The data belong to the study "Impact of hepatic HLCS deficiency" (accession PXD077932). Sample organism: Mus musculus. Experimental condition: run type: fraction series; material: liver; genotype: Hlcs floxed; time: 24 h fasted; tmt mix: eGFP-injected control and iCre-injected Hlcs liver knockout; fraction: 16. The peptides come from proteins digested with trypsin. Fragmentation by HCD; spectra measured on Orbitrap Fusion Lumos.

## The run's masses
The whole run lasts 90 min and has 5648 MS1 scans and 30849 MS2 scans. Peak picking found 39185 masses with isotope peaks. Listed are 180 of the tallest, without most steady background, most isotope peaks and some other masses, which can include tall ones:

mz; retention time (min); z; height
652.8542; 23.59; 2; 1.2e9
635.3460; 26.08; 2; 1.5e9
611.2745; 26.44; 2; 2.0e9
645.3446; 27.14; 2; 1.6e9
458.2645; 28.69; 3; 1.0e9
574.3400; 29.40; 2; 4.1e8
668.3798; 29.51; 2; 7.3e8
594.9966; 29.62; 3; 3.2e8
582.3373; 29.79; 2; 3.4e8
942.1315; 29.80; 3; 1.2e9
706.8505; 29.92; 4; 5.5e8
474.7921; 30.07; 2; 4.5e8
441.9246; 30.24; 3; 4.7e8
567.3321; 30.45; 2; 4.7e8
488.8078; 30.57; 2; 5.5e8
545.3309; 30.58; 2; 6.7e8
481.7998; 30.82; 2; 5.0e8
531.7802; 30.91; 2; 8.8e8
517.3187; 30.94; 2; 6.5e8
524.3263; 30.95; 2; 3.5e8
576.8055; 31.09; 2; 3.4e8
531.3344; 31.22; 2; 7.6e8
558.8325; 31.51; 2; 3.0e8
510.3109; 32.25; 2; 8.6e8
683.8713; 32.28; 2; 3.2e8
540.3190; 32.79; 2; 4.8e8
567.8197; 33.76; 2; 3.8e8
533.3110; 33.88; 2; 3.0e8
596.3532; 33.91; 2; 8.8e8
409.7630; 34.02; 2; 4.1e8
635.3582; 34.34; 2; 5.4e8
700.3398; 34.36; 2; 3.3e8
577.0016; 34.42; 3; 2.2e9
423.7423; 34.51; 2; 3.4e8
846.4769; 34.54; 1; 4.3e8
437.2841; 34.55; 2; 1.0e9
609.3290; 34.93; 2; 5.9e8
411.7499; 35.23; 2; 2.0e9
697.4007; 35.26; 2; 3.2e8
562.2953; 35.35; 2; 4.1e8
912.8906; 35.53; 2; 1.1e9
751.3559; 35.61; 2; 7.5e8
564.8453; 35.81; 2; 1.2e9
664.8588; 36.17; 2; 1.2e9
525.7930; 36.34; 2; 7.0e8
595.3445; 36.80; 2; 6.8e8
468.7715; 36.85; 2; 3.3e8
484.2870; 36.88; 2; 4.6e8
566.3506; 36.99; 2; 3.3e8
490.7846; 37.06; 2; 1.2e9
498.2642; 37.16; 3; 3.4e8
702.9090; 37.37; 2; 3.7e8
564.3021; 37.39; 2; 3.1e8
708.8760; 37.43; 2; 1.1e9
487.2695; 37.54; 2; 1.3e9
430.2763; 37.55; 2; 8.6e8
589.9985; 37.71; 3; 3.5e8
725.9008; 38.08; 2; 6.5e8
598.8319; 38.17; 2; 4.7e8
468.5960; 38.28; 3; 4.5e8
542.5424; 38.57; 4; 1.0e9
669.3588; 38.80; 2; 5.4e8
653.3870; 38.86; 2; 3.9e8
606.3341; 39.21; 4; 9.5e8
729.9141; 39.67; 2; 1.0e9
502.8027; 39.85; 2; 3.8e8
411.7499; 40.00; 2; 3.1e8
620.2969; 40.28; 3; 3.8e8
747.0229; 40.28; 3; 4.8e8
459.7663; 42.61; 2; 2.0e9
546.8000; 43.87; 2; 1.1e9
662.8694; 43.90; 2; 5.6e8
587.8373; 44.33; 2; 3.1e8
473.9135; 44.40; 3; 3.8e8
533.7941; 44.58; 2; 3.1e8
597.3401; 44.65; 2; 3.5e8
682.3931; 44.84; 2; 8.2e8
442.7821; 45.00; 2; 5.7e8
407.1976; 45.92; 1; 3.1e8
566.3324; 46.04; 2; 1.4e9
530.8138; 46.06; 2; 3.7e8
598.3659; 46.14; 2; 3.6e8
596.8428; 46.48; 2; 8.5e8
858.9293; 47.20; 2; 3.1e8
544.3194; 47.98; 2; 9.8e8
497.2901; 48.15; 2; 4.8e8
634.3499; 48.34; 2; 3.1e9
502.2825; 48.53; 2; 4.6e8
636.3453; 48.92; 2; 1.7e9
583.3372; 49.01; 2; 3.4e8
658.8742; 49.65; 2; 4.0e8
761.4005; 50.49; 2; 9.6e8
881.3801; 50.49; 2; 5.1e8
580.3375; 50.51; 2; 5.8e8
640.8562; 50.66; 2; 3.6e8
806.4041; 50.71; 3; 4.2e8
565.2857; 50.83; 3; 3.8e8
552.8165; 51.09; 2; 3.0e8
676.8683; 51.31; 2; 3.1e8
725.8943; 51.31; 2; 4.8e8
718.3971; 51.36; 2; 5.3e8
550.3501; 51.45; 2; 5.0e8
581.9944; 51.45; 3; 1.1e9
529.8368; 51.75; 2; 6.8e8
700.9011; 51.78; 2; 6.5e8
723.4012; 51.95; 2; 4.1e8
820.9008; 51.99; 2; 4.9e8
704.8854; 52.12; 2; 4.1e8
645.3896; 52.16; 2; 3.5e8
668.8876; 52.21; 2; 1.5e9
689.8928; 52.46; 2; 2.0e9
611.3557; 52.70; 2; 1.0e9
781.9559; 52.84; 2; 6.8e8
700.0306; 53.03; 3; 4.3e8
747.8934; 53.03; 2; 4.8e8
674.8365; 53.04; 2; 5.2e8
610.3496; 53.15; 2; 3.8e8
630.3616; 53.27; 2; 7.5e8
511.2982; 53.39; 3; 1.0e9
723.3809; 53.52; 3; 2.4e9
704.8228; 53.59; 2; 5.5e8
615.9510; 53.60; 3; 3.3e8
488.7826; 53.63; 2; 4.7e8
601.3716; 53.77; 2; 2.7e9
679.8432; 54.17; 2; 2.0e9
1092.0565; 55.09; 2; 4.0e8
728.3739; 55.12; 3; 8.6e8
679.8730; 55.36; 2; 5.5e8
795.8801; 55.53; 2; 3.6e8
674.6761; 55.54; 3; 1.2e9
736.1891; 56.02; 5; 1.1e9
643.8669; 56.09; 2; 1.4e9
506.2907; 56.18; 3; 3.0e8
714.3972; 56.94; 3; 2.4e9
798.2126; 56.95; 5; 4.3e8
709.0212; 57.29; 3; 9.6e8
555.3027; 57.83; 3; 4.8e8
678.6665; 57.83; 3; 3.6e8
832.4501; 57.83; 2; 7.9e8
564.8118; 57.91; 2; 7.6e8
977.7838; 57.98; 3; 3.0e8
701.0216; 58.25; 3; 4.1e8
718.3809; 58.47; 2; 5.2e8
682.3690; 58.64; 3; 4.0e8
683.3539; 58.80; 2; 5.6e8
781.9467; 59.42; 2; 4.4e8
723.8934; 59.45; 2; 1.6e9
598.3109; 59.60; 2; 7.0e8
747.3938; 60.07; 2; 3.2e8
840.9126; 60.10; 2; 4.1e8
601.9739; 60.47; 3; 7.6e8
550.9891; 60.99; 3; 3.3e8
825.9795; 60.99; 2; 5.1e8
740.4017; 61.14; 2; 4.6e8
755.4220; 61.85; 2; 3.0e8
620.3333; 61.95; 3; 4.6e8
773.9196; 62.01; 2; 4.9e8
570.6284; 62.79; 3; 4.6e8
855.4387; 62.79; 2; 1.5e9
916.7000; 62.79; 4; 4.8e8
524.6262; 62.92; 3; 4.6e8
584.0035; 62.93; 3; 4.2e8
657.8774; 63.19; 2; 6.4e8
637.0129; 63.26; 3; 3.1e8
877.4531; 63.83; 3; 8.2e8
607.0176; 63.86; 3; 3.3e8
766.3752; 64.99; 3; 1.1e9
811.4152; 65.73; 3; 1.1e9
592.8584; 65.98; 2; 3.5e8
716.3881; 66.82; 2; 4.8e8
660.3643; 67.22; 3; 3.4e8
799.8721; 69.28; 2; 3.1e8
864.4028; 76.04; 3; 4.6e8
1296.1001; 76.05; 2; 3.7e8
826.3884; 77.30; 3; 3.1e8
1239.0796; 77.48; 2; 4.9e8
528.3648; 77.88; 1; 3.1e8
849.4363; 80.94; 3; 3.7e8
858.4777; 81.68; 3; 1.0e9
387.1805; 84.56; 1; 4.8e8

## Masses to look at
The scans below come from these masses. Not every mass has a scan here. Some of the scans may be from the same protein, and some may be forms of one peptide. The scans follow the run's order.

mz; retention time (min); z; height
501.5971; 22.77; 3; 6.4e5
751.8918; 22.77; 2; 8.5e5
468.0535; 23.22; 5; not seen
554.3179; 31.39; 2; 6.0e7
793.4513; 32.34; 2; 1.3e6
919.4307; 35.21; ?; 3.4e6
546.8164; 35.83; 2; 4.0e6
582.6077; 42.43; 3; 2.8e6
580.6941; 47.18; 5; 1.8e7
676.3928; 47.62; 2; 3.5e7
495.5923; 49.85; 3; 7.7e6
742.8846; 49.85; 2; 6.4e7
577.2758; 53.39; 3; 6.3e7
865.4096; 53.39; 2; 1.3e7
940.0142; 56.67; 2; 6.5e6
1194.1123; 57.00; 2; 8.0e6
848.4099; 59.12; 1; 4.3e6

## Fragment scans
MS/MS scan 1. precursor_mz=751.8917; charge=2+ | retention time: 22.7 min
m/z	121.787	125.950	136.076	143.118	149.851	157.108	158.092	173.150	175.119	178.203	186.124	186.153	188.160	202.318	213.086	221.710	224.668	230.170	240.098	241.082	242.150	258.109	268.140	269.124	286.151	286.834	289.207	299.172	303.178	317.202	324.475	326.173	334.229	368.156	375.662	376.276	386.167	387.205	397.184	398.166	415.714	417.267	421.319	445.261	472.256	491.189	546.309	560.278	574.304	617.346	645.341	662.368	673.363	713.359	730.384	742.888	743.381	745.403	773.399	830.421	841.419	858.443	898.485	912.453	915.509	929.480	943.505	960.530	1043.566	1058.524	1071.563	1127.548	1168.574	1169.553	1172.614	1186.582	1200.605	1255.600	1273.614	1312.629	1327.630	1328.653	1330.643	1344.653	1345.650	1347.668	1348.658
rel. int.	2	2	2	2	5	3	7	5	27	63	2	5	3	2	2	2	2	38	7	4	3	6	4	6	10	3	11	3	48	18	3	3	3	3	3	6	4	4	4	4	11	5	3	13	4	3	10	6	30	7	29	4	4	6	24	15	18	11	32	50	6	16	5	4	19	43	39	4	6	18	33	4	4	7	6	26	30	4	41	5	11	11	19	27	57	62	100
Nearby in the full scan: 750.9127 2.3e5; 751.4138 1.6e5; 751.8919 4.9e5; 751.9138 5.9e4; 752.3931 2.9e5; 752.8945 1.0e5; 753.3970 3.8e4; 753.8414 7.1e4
Assignments:
- 175.12: y1
- 303.18: y2
- 560.28: y4
- 673.36: y5
- 730.38: y6
- 858.44: y7
- 929.48: y8
- 1058.52: y9
- 1186.58: y10
- 317.20: b1
- 445.26: b2
- 574.30: b3
- 645.34: b4
- 773.40: b5
- 830.42: b6
- 943.51: b7
- 1071.56: b8
- 1200.61: b9
- 1328.65: b10
- 157.11: y1-H2O
- 158.09: y1-NH3
- 286.15: y2-NH3
- 713.36: y6-NH3
- 841.42: y7-NH3
- 912.45: y8-NH3
- 1168.57: y10-H2O
- 1169.55: y10-NH3
- 289.21: a1
- 417.27: a2
- 546.31: a3
- 617.35: a4
- 745.40: a5
- 915.51: a7
- 1043.57: a8
- 1172.61: a9
- 742.89: prec-H2O 2+
- 743.38: prec-NH3 2+
- 240.10: int. QE-H2O
- 242.15: int. LQ
- 258.11: int. QE
- 299.17: int. QGL
- 368.16: int. QEQ-H2O
- 386.17: int. QEQ
- 230.17: tag ion
Sequences that fit:
1. (tmt)-SQEAQGLQEQR - 99%

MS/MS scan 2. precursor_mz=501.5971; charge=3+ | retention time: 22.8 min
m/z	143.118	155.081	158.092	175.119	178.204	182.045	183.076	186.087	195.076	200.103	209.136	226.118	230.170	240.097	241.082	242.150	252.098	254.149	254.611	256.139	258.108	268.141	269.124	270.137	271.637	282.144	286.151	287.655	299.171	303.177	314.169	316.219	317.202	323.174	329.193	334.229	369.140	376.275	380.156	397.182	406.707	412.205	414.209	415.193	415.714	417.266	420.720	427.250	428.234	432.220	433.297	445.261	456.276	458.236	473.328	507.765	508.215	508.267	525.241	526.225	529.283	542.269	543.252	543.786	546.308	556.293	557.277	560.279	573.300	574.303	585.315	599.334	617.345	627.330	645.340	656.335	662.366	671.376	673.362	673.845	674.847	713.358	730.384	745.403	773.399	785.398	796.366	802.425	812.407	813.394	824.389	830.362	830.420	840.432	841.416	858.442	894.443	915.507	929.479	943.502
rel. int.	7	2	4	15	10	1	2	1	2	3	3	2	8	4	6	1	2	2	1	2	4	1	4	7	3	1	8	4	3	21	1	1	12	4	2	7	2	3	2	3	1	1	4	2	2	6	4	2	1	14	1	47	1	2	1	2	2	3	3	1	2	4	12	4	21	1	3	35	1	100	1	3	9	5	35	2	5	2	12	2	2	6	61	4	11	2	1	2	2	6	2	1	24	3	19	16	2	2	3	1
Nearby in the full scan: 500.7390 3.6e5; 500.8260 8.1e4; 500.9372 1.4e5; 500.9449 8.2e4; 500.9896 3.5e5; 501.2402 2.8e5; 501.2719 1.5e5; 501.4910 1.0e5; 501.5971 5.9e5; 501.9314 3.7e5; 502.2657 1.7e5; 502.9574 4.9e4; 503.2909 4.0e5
The same neutral mass as scan 1, at another charge and at about the same time. The peaks in common include that scan's b7, y1, y2, y4, y5, y6, y7 and y8.
Assignments:
- 175.12: y1
- 303.18: y2
- 432.22: y3
- 560.28: y4
- 673.36: y5
- 730.38: y6
- 858.44: y7
- 929.48: y8
- 317.20: b1
- 445.26: b2
- 574.30: b3
- 645.34: b4
- 773.40: b5
- 830.42: b6
- 943.50: b7
- 158.09: y1-NH3
- 286.15: y2-NH3
- 414.21: y3-H2O
- 415.19: y3-NH3
- 542.27: y4-H2O
- 543.25: y4-NH3
- 271.64: y4-H2O 2+
- 656.34: y5-NH3
- 713.36: y6-NH3
- 840.43: y7-H2O
- 841.42: y7-NH3
- 420.72: y7-H2O 2+
- 427.25: b2-H2O
- 428.23: b2-NH3
- 556.29: b3-H2O
- 557.28: b3-NH3
- 627.33: b4-H2O
- 812.41: b6-H2O
- 813.39: b6-NH3
- 417.27: a2
- 546.31: a3
- 617.35: a4
- 745.40: a5
- 802.43: a6
- 915.51: a7
- 186.09: int. QG
- 200.10: int. AQ
- 240.10: int. QE-H2O
- 242.15: int. LQ
- 258.11: int. QE
- 299.17: int. QGL
- 230.17: tag ion
Sequences that fit:
1. (tmt)-SQEAQGLQEQR - 99%

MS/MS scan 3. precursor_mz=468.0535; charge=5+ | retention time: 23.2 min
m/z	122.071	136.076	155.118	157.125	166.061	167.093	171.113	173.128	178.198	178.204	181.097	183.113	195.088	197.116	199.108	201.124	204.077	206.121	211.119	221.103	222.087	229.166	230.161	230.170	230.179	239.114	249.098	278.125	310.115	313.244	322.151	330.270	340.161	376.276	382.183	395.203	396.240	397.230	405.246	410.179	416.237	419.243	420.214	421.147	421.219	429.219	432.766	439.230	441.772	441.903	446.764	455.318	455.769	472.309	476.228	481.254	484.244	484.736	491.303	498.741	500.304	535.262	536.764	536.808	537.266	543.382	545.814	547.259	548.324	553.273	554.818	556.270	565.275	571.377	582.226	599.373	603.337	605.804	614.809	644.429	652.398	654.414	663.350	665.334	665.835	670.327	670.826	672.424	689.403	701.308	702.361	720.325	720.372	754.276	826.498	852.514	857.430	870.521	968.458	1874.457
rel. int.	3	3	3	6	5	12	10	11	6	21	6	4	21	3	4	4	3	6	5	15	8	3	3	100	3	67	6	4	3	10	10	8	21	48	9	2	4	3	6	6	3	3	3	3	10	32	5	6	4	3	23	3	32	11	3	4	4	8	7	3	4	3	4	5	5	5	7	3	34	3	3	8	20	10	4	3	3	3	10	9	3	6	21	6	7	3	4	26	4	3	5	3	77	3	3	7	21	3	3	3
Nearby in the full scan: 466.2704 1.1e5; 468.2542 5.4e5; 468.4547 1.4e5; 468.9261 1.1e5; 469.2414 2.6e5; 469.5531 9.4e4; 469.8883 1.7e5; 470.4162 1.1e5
Assignments:
- 376.28: y1
- 491.30: y2
- 548.32: y3
- 663.35: y4
- 720.37: y5
- 857.43: y6
- 429.22: y6 2+
- 536.76: y8 2+
- 565.28: y9 2+
- 614.81: y10 2+
- 665.33: y11 2+
- 239.11: b2
- 340.16: b3
- 439.23: b4
- 553.27: b5
- 455.77: b6 2+
- 554.82: b8 2+
- 702.36: y5-H2O
- 420.21: y6-H2O 2+
- 968.46: y7-NH3
- 484.24: y7-H2O 2+
- 484.74: y7-NH3 2+
- 556.27: y9-H2O 2+
- 605.80: y10-H2O 2+
- 221.10: b2-H2O
- 322.15: b3-H2O
- 421.22: b4-H2O
- 535.26: b5-H2O
- 446.76: b6-H2O 2+
- 545.81: b8-H2O 2+
- 211.12: a2
- 167.09: int. HG-CO
- 171.11: int. PT-CO
- 173.13: int. TV-CO
- 181.10: int. PT-H2O
- 183.11: int. TV-H2O
- 195.09: int. HG
- 199.11: int. PT
- 201.12: int. TV
- 310.12: int. HGD
- 410.18: int. GSQH
- 455.32: int. K(tmt)P
- 472.31: int. NK(tmt)
- 571.38: int. VNK(tmt)
- 672.42: int. TVNK(tmt)
- 230.17: tag ion
- 537.27: y8 2+ isotope
- 665.84: y11 2+ isotope
Sequences that fit:
1. THTVNK(tmt)PTVGSQHGDGDK(tmt) - 99%

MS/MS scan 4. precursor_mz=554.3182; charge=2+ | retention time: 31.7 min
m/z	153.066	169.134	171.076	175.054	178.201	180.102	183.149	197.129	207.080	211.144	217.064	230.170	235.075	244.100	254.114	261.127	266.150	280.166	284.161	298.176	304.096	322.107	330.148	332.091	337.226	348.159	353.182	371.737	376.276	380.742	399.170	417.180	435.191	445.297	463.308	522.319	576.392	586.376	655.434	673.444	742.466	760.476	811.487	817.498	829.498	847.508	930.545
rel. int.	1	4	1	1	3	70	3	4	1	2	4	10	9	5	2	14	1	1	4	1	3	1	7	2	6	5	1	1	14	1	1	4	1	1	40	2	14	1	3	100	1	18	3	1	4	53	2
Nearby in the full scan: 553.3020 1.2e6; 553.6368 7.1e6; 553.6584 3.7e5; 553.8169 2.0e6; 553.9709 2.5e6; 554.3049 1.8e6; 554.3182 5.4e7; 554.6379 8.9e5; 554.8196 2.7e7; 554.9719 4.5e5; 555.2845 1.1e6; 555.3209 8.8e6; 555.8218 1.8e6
Assignments:
- 376.28: y1
- 463.31: y2
- 576.39: y3
- 673.44: y4
- 337.23: y4 2+
- 760.48: y5
- 380.74: y5 2+
- 847.51: y6
- 261.13: b2
- 348.16: b3
- 435.19: b4
- 445.30: y2-H2O
- 655.43: y4-H2O
- 742.47: y5-H2O
- 371.74: y5-H2O 2+
- 829.50: y6-H2O
- 930.55: y7-CH4SO
- 197.13: b2-CH4SO
- 284.16: b3-CH4SO
- 330.15: b3-H2O
- 417.18: b4-H2O
- 522.32: prec-CH4SO 2+
- 183.15: int. PL-CO
- 207.08: int. M(ox)S-CO
- 211.14: int. PL
- 217.06: int. M(ox)S-H2O
- 235.08: int. M(ox)S
- 280.17: int. SPL-H2O
- 298.18: int. SPL
- 304.10: int. M(ox)SS-H2O
- 322.11: int. M(ox)SS
- 230.17: tag ion
Sequences that fit:
1. IM(ox)SSPLSK(tmt) - 99%

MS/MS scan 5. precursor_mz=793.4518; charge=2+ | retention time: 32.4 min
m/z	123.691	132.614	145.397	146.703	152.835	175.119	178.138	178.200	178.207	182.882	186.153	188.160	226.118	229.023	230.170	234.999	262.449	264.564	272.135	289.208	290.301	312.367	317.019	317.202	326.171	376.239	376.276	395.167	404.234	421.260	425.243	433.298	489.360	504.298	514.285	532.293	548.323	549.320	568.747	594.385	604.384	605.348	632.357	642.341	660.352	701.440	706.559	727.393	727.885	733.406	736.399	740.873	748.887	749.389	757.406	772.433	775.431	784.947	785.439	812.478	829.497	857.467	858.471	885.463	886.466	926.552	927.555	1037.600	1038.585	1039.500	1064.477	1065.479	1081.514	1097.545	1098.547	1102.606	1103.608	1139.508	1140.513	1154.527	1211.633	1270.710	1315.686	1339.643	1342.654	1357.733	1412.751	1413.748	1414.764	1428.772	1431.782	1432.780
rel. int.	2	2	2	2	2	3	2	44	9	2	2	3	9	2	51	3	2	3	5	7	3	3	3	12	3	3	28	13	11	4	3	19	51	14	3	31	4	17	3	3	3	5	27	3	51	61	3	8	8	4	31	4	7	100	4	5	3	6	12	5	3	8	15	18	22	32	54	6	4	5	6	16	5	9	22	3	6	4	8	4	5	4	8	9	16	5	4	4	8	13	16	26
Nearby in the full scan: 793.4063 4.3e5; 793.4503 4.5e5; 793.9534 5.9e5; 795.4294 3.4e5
Assignments:
- 376.28: y1
- 489.36: y2
- 604.38: y3
- 701.44: y4
- 829.50: y5
- 926.55: y6
- 317.20: b1
- 404.23: b2
- 532.29: b3
- 660.35: b4
- 757.41: b5
- 885.46: b6
- 1097.55: b8
- 812.48: y5-NH3
- 514.29: b3-H2O
- 642.34: b4-H2O
- 289.21: a1
- 376.24: a2
- 504.30: a3
- 632.36: a4
- 857.47: a6
- 326.17: int. PDL
- 230.17: tag ion
Sequences that fit:
1. (tmt)-SSQQPQPDLK(tmt) - 99%

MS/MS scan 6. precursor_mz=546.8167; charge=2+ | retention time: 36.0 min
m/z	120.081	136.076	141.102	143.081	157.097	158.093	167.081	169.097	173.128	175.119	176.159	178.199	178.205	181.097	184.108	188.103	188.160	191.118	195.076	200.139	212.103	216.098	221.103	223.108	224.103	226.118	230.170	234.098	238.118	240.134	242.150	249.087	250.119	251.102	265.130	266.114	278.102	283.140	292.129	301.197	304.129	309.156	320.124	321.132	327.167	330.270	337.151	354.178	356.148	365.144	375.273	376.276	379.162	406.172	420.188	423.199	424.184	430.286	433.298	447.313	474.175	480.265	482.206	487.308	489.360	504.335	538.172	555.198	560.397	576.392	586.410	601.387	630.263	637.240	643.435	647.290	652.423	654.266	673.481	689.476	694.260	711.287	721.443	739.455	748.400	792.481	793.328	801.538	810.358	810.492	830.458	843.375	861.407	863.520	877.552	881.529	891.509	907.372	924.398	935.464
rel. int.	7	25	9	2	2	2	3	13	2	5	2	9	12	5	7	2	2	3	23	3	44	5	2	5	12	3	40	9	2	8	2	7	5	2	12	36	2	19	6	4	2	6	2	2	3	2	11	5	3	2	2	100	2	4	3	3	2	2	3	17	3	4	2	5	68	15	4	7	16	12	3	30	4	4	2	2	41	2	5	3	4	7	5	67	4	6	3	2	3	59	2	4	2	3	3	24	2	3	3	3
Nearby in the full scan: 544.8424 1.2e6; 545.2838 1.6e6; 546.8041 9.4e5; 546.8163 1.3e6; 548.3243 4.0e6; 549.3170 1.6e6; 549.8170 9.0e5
Assignments:
- 376.28: y1
- 489.36: y2
- 652.42: y3
- 739.46: y4
- 810.49: y5
- 881.53: y6
- 212.10: b2
- 283.14: b3
- 354.18: b4
- 721.44: y4-H2O
- 792.48: y5-H2O
- 863.52: y6-H2O
- 195.08: b2-NH3
- 265.13: b3-H2O
- 266.11: b3-NH3
- 337.15: b4-NH3
- 423.20: b5-H2O
- 424.18: b5-NH3
- 184.11: a2
- 141.10: int. PA-CO
- 143.08: int. AA
- 169.10: int. PA
- 223.11: int. SY-CO
- 240.13: int. PAA
- 251.10: int. SY
- 327.17: int. PAAS
- 136.08: imm Y
- 230.17: tag ion
Sequences that fit:
1. NPAASYLK(tmt) - 99%

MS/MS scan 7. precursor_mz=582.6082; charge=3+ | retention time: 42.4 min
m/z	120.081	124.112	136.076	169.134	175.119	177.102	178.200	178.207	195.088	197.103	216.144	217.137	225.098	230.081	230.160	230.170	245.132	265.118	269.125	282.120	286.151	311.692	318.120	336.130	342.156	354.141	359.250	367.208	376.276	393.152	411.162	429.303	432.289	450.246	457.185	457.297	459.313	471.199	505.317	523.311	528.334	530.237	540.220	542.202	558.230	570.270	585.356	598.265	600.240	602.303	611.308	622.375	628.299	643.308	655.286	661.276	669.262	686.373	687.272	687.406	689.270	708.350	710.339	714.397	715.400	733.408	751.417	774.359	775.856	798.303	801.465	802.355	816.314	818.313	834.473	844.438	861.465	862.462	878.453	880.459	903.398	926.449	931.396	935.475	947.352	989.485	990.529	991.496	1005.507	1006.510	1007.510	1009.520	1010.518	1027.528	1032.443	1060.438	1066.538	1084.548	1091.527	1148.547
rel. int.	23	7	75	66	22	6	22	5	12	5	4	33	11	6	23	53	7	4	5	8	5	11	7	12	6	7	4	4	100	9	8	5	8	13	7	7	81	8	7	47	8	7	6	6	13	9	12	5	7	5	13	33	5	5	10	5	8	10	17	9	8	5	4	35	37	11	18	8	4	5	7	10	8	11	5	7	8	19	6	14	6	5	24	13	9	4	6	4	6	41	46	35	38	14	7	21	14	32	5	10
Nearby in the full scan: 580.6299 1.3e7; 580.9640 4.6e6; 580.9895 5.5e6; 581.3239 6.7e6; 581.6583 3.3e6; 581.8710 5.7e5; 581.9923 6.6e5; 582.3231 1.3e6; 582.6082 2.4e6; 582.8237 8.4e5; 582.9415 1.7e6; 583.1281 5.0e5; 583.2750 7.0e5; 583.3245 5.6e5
Assignments:
- 376.28: y1
- 523.31: y2
- 686.37: y3
- 1091.53: y6
- 1148.55: y7
- 643.31: y8 2+
- 245.13: b2
- 598.27: b5
- 655.29: b6
- 802.36: b7
- 931.40: b8
- 1060.44: b9
- 359.25: y1-NH3
- 459.31: y2-CH4SO
- 622.38: y3-CH4SO
- 751.42: y4-CH4SO
- 880.46: y5-CH4SO
- 926.45: y5-H2O
- 1027.53: y6-CH4SO
- 1084.55: y7-CH4SO
- 611.31: y8-CH4SO 2+
- 217.14: a2
- 570.27: a5
- 774.36: a7
- 903.40: a8
- 1032.44: a9
- 282.12: int. SHG
- 336.13: int. ESH-H2O
- 342.16: int. HGF
- 354.14: int. ESH
- 411.16: int. ESHG
- 471.20: int. HGFE
- 120.08: imm F
- 136.08: imm Y
- 230.17: tag ion
Sequences that fit:
1. LMESHGFEEYM(ox)K(tmt) - 99%

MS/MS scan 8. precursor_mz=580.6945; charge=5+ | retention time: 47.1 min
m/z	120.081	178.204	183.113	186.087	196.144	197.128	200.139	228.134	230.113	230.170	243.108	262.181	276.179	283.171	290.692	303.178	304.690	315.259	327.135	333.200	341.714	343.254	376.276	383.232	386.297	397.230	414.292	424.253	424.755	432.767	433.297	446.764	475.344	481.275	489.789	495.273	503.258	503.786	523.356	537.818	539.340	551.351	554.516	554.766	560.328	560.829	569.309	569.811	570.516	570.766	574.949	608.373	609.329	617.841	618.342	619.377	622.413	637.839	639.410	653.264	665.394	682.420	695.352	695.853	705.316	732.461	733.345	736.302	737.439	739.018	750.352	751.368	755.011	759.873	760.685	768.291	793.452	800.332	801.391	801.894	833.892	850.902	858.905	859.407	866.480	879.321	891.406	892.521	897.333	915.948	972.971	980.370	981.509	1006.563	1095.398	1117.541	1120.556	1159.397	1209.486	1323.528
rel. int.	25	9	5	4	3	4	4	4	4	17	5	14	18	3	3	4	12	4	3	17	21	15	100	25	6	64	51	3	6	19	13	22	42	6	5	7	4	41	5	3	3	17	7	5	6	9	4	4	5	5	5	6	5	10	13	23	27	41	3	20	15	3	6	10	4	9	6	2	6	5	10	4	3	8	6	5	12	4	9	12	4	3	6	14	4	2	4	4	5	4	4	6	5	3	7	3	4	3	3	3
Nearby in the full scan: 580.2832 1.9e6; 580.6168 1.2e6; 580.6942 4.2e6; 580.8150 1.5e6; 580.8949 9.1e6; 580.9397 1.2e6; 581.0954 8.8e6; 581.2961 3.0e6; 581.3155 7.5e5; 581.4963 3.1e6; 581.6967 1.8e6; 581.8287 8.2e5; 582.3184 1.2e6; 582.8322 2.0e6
Assignments:
- 376.28: y1
- 475.34: y2
- 622.41: y3
- 737.44: y4
- 866.48: y5
- 981.51: y6
- 569.31: y7 2+
- 637.84: y8 2+
- 695.35: y9 2+
- 759.87: y10 2+
- 343.25: b1
- 414.29: b2
- 551.35: b3
- 276.18: b3 2+
- 608.37: b4
- 304.69: b4 2+
- 665.39: b5
- 333.20: b5 2+
- 793.45: b6
- 397.23: b6 2+
- 892.52: b7
- 446.76: b7 2+
- 1006.56: b8
- 503.79: b8 2+
- 560.33: b9 2+
- 617.84: b10 2+
- 495.27: b8-NH3 2+
- 609.33: b10-NH3 2+
- 315.26: a1
- 386.30: a2
- 523.36: a3
- 186.09: int. GQ
- 200.14: int. QV-CO
- 228.13: int. QV
- 243.11: int. GGQ
- 120.08: imm F
- 230.17: tag ion
- 560.83: b9 2+ isotope
- 569.81: y7 2+ isotope
- 618.34: b10 2+ isotope
Sequences that fit:
1. (tmt)-LAHGGQVNLDM(ox)EDHRDEDFVK(tmt) - 99%

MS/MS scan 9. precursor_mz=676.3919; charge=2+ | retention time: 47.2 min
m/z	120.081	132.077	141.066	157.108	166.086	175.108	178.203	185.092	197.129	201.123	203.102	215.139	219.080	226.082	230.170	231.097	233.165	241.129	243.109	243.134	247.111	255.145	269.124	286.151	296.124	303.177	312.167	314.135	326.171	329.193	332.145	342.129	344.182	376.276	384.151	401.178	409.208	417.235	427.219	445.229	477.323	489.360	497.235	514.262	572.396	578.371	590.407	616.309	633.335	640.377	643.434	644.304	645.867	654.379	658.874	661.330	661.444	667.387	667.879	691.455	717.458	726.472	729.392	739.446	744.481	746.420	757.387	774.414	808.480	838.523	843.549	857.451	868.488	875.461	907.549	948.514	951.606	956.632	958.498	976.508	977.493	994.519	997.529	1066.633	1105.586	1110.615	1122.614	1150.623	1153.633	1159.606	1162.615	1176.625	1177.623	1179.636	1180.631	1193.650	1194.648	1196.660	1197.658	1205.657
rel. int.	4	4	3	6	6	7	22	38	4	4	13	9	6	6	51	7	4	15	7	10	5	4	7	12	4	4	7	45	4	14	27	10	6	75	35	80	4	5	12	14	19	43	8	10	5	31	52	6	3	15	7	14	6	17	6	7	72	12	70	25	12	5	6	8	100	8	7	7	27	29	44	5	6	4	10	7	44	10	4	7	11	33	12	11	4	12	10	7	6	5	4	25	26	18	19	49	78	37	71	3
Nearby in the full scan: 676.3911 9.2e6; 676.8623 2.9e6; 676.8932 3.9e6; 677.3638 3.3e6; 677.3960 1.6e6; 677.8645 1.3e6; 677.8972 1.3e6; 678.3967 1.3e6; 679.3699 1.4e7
Assignments:
- 376.28: y1
- 477.32: y2
- 578.37: y3
- 691.46: y4
- 838.52: y5
- 951.61: y6
- 1066.63: y7
- 286.15: b2
- 401.18: b3
- 514.26: b4
- 661.33: b5
- 774.41: b6
- 875.46: b7
- 976.51: b8
- 269.12: b2-NH3
- 384.15: b3-NH3
- 497.24: b4-NH3
- 644.30: b5-NH3
- 757.39: b6-NH3
- 857.45: b7-H2O
- 958.50: b8-H2O
- 633.34: a5
- 746.42: a6
- 948.51: a8
- 667.39: prec-H2O 2+
- 667.88: prec-NH3 2+
- 120.08: imm F
- 230.17: tag ion
Sequences that fit:
1. REDLFITTK(tmt) - 65%
2. REDIFLTTK(tmt) - 30%

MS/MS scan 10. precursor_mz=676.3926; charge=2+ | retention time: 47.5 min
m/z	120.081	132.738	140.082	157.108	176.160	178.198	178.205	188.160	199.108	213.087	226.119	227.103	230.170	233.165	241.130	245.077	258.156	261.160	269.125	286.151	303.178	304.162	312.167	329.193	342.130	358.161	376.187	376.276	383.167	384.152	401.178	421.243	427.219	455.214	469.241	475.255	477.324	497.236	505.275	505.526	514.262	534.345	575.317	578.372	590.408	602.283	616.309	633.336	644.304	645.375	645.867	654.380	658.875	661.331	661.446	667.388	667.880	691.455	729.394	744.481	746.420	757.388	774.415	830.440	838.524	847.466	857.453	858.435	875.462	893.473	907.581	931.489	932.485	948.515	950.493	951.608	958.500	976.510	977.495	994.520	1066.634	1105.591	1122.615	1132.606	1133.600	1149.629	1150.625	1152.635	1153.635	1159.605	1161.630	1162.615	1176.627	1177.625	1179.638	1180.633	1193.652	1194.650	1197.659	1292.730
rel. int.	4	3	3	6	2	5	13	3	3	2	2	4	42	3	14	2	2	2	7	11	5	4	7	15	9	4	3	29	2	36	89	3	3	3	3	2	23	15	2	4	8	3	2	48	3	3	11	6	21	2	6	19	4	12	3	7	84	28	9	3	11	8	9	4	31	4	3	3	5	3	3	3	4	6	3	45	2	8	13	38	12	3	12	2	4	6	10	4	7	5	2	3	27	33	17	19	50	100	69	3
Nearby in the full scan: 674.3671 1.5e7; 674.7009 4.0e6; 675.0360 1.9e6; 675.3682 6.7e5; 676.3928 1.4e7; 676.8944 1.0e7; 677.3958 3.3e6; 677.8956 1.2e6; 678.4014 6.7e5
Assignments:
- 376.28: y1
- 477.32: y2
- 578.37: y3
- 691.46: y4
- 838.52: y5
- 951.61: y6
- 1066.63: y7
- 286.15: b2
- 401.18: b3
- 514.26: b4
- 661.33: b5
- 774.42: b6
- 875.46: b7
- 976.51: b8
- 269.13: b2-NH3
- 383.17: b3-H2O
- 384.15: b3-NH3
- 497.24: b4-NH3
- 644.30: b5-NH3
- 757.39: b6-NH3
- 857.45: b7-H2O
- 858.44: b7-NH3
- 958.50: b8-H2O
- 258.16: a2
- 633.34: a5
- 746.42: a6
- 847.47: a7
- 948.52: a8
- 667.39: prec-H2O 2+
- 667.88: prec-NH3 2+
- 233.17: int. LF-CO
- 245.08: int. ED
- 261.16: int. LF
- 358.16: int. EDL
- 376.19: int. DLF
- 120.08: imm F
- 230.17: tag ion
Sequences that fit:
1. REDLFITTK(tmt) - 65%
2. REDIFLTTK(tmt) - 30%

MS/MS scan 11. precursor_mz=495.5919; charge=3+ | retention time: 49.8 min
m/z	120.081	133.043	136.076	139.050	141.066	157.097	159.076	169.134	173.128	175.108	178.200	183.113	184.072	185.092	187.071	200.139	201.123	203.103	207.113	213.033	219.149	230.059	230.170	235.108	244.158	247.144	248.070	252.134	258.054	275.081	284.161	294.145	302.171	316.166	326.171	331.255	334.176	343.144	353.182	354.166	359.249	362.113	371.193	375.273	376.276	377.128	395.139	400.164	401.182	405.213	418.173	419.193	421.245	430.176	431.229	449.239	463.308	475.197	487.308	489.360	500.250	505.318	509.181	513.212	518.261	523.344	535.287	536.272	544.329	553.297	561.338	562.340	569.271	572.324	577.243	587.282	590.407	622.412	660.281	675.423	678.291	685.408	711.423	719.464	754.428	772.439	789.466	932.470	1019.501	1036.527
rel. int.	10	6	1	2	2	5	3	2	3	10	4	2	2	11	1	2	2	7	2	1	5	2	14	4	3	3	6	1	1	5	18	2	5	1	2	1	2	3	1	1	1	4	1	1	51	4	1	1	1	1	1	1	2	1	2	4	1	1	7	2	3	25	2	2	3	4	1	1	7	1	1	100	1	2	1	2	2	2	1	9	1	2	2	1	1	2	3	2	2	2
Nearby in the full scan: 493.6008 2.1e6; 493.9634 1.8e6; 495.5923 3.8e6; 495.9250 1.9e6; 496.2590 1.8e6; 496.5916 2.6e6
Assignments:
- 376.28: y1
- 505.32: y2
- 562.34: y3
- 675.42: y4
- 789.47: y5
- 1036.53: y7
- 203.10: b2
- 302.17: b3
- 449.24: b4
- 536.27: b5
- 359.25: y1-NH3
- 487.31: y2-H2O
- 244.16: y2-H2O 2+
- 544.33: y3-H2O
- 772.44: y5-NH3
- 932.47: y6-NH3
- 1019.50: y7-NH3
- 185.09: b2-H2O
- 284.16: b3-H2O
- 431.23: b4-H2O
- 518.26: b5-H2O
- 678.29: b6-H2O
- 175.11: a2
- 421.25: a4
- 159.08: int. GE-CO
- 173.13: int. TV-CO
- 183.11: int. TV-H2O
- 187.07: int. GE
- 201.12: int. TV
- 207.11: int. FS-CO
- 219.15: int. VF-CO
- 230.06: int. SC(cam)-H2O
- 235.11: int. FS
- 247.14: int. VF
- 248.07: int. SC(cam)
- 275.08: int. C(cam)N
- 316.17: int. VFS-H2O
- 334.18: int. VFS
- 362.11: int. SC(cam)N
- 377.13: int. FSC(cam)-H2O
- 395.14: int. FSC(cam)
- 475.20: int. SC(cam)NL
- 509.18: int. FSC(cam)N
- 120.08: imm F
- 133.04: imm C(cam)
- 230.17: tag ion
Sequences that fit:
1. TTVFSC(cam)NLGEK(tmt) - 99%

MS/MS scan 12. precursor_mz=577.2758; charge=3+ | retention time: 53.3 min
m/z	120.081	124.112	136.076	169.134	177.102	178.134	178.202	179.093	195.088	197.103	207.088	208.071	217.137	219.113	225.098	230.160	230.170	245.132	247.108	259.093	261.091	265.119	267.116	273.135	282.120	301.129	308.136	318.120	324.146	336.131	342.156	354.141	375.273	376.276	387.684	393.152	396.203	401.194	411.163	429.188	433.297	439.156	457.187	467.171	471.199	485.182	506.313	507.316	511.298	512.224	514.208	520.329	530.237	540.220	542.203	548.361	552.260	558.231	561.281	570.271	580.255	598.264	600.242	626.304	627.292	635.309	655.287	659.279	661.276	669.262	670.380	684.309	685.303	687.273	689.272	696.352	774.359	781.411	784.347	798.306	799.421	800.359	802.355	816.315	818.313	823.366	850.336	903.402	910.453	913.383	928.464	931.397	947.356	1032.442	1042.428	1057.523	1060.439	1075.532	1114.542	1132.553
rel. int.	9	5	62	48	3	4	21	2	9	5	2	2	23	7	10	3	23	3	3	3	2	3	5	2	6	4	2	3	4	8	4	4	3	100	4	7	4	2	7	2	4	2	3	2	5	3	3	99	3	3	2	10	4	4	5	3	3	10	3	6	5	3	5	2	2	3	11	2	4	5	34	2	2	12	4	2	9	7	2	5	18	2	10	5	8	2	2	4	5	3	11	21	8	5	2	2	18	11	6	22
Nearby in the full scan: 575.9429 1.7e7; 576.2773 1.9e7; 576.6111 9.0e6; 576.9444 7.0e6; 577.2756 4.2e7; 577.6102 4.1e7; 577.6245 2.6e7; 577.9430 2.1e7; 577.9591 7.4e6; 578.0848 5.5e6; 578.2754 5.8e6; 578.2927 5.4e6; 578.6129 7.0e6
Against scan 7, the neutral mass is about 16.00 Da lighter. The peaks in common include that scan's b2, b5, b6, b7, b8, b9 and y1. Moved by the same mass, divided by the ion's charge: that scan's y2 to 507.32, y3 to 670.38, y6 to 1075.53, y7 to 1132.55, y8 2+ to 635.31.
Assignments:
- 376.28: y1
- 507.32: y2
- 670.38: y3
- 799.42: y4
- 928.46: y5
- 1075.53: y6
- 1132.55: y7
- 635.31: y8 2+
- 245.13: b2
- 598.26: b5
- 655.29: b6
- 802.36: b7
- 931.40: b8
- 1060.44: b9
- 781.41: y4-H2O
- 910.45: y5-H2O
- 1057.52: y6-H2O
- 1114.54: y7-H2O
- 626.30: y8-H2O 2+
- 800.36: y11-NH3 2+
- 580.26: b5-H2O
- 784.35: b7-H2O
- 913.38: b8-H2O
- 1042.43: b9-H2O
- 217.14: a2
- 570.27: a5
- 627.29: a6
- 774.36: a7
- 903.40: a8
- 1032.44: a9
- 195.09: int. HG
- 197.10: int. SH-CO
- 207.09: int. SH-H2O
- 225.10: int. SH
- 259.09: int. EE
- 261.09: int. ME
- 282.12: int. SHG
- 336.13: int. ESH-H2O
- 342.16: int. HGF
- 354.14: int. ESH
- 411.16: int. ESHG
- 429.19: int. SHGF
- 471.20: int. HGFE
- 485.18: int. MESH
- 120.08: imm F
- 136.08: imm Y
- 230.17: tag ion
Sequences that fit:
1. LMESHGFEEYMK(tmt) - 99%

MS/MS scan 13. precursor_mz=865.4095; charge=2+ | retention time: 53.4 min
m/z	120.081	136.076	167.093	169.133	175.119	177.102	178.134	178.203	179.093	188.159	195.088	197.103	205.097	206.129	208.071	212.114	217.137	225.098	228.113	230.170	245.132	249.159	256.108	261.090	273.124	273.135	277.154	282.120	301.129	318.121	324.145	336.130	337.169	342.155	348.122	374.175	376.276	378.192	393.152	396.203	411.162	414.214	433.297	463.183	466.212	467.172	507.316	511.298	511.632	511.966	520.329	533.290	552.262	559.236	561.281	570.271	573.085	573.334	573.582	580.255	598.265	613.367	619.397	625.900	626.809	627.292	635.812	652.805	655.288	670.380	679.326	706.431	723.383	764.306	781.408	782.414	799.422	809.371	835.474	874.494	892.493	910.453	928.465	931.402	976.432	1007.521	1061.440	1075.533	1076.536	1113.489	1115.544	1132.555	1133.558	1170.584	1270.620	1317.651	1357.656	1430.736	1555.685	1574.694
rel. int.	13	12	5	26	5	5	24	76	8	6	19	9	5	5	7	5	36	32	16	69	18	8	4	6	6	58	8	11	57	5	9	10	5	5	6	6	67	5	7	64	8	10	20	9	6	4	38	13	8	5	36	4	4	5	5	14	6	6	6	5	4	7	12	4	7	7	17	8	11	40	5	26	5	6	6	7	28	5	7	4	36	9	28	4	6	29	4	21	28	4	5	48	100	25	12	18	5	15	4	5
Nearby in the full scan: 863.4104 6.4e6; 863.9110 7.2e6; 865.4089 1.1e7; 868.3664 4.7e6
The same neutral mass as scan 12, in a different charge state and at about the same time. Recurring here: that scan's b8, y1, y2, y3, y4, y5, y6 and y7.
Assignments:
- 376.28: y1
- 507.32: y2
- 670.38: y3
- 799.42: y4
- 928.47: y5
- 1075.53: y6
- 1132.56: y7
- 245.13: b2
- 374.18: b3
- 598.27: b5
- 655.29: b6
- 931.40: b8
- 781.41: y4-H2O
- 910.45: y5-H2O
- 580.26: b5-H2O
- 217.14: a2
- 570.27: a5
- 627.29: a6
- 282.12: int. SHG
- 342.16: int. HGF
- 348.12: int. MES
- 411.16: int. ESHG
- 463.18: int. GFEE
- 120.08: imm F
- 136.08: imm Y
- 230.17: tag ion
Sequences that fit:
1. LMESHGFEEYMK(tmt) - 99%

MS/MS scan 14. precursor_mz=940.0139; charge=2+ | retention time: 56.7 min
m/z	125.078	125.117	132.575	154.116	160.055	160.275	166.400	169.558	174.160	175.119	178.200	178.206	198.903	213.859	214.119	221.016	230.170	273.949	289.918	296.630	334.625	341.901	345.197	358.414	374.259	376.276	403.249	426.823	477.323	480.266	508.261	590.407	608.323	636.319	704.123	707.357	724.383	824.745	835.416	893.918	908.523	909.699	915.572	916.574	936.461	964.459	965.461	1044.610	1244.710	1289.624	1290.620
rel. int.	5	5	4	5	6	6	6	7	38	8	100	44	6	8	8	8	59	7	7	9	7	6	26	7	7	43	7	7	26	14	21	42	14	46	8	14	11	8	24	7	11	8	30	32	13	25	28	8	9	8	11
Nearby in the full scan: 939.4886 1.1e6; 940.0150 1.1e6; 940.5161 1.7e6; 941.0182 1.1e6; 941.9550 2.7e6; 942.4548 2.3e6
Assignments:
- 376.28: y1
- 477.32: y2
- 590.41: y3
- 915.57: y6
- 1044.61: y7
- 345.20: b1
- 508.26: b2
- 636.32: b3
- 707.36: b4
- 835.42: b5
- 964.46: b6
- 1289.62: b9
- 480.27: a2
- 608.32: a3
- 936.46: a6
- 230.17: tag ion
- 916.57: y6 isotope
- 965.46: b6 isotope
- 1290.62: b9 isotope
Sequences that fit:
1. (tmt)-DYQAQEPLDLTK(tmt) - 99%

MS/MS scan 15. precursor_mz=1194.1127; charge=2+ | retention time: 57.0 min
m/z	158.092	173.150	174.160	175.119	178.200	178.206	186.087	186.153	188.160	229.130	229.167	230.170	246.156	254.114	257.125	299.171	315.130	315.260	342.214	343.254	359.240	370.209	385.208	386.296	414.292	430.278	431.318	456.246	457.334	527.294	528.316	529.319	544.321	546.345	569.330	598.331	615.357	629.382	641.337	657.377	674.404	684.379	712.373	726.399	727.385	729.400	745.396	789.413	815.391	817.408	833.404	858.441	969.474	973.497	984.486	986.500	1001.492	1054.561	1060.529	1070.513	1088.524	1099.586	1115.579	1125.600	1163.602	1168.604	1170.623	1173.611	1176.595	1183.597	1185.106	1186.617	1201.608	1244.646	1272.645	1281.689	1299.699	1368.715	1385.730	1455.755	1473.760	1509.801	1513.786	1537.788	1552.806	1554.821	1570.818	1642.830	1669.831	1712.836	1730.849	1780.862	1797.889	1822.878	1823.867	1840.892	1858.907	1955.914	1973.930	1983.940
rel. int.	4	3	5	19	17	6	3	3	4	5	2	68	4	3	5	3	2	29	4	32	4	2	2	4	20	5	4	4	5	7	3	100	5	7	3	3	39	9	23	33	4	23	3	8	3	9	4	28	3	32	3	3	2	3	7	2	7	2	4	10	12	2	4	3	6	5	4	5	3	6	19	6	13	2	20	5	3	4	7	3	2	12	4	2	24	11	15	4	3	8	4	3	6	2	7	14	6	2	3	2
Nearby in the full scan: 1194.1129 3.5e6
Assignments: nothing assigned
Sequences that fit: no confident match

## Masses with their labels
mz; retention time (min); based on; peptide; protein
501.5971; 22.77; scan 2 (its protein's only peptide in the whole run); (tmt)-SQEAQGLQEQR; Golga2 (rests on one peptide)
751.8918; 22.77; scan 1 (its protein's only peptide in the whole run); (tmt)-SQEAQGLQEQR; Golga2 (rests on one peptide)
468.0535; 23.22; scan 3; THTVNK(tmt)PTVGSQHGDGDK(tmt); Cobll1
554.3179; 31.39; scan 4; IM(ox)SSPLSK(tmt); Rpl26
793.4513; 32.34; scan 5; (tmt)-SSQQPQPDLK(tmt); Cobll1
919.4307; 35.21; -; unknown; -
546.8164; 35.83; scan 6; NPAASYLK(tmt); Cobll1
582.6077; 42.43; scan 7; LMESHGFEEYM(ox)K(tmt); Fabp5
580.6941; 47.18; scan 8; (tmt)-LAHGGQVNLDM(ox)EDHRDEDFVK(tmt); Nsfl1c
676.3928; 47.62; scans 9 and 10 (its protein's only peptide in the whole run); REDLFITTK(tmt) (I or L uncertain); Akr1c13 (rests on one peptide)
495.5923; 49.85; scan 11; TTVFSC(cam)NLGEK(tmt); Fabp5
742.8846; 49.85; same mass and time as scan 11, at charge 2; TTVFSC(cam)NLGEK(tmt); Fabp5
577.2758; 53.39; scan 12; LMESHGFEEYMK(tmt); Fabp5
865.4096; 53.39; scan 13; LMESHGFEEYMK(tmt); Fabp5
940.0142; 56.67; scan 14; (tmt)-DYQAQEPLDLTK(tmt); Cobll1
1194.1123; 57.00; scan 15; unknown; -
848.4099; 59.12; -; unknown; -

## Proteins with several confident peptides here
- Scans 3, 5, 6 and 14: 4 peptides of Cordon-bleu protein-like 1 (Cobll1, Q3UMF0). These scans cover residues 236-247, 778-785, 871-880 and 1169-1186 of its 1273 residues.
- Scans 7, 11, 12 and 13: 2 peptides of Fatty acid-binding protein 5 (Fabp5, Q05816). These scans cover residues 13-24 and 62-72 of its 135 residues.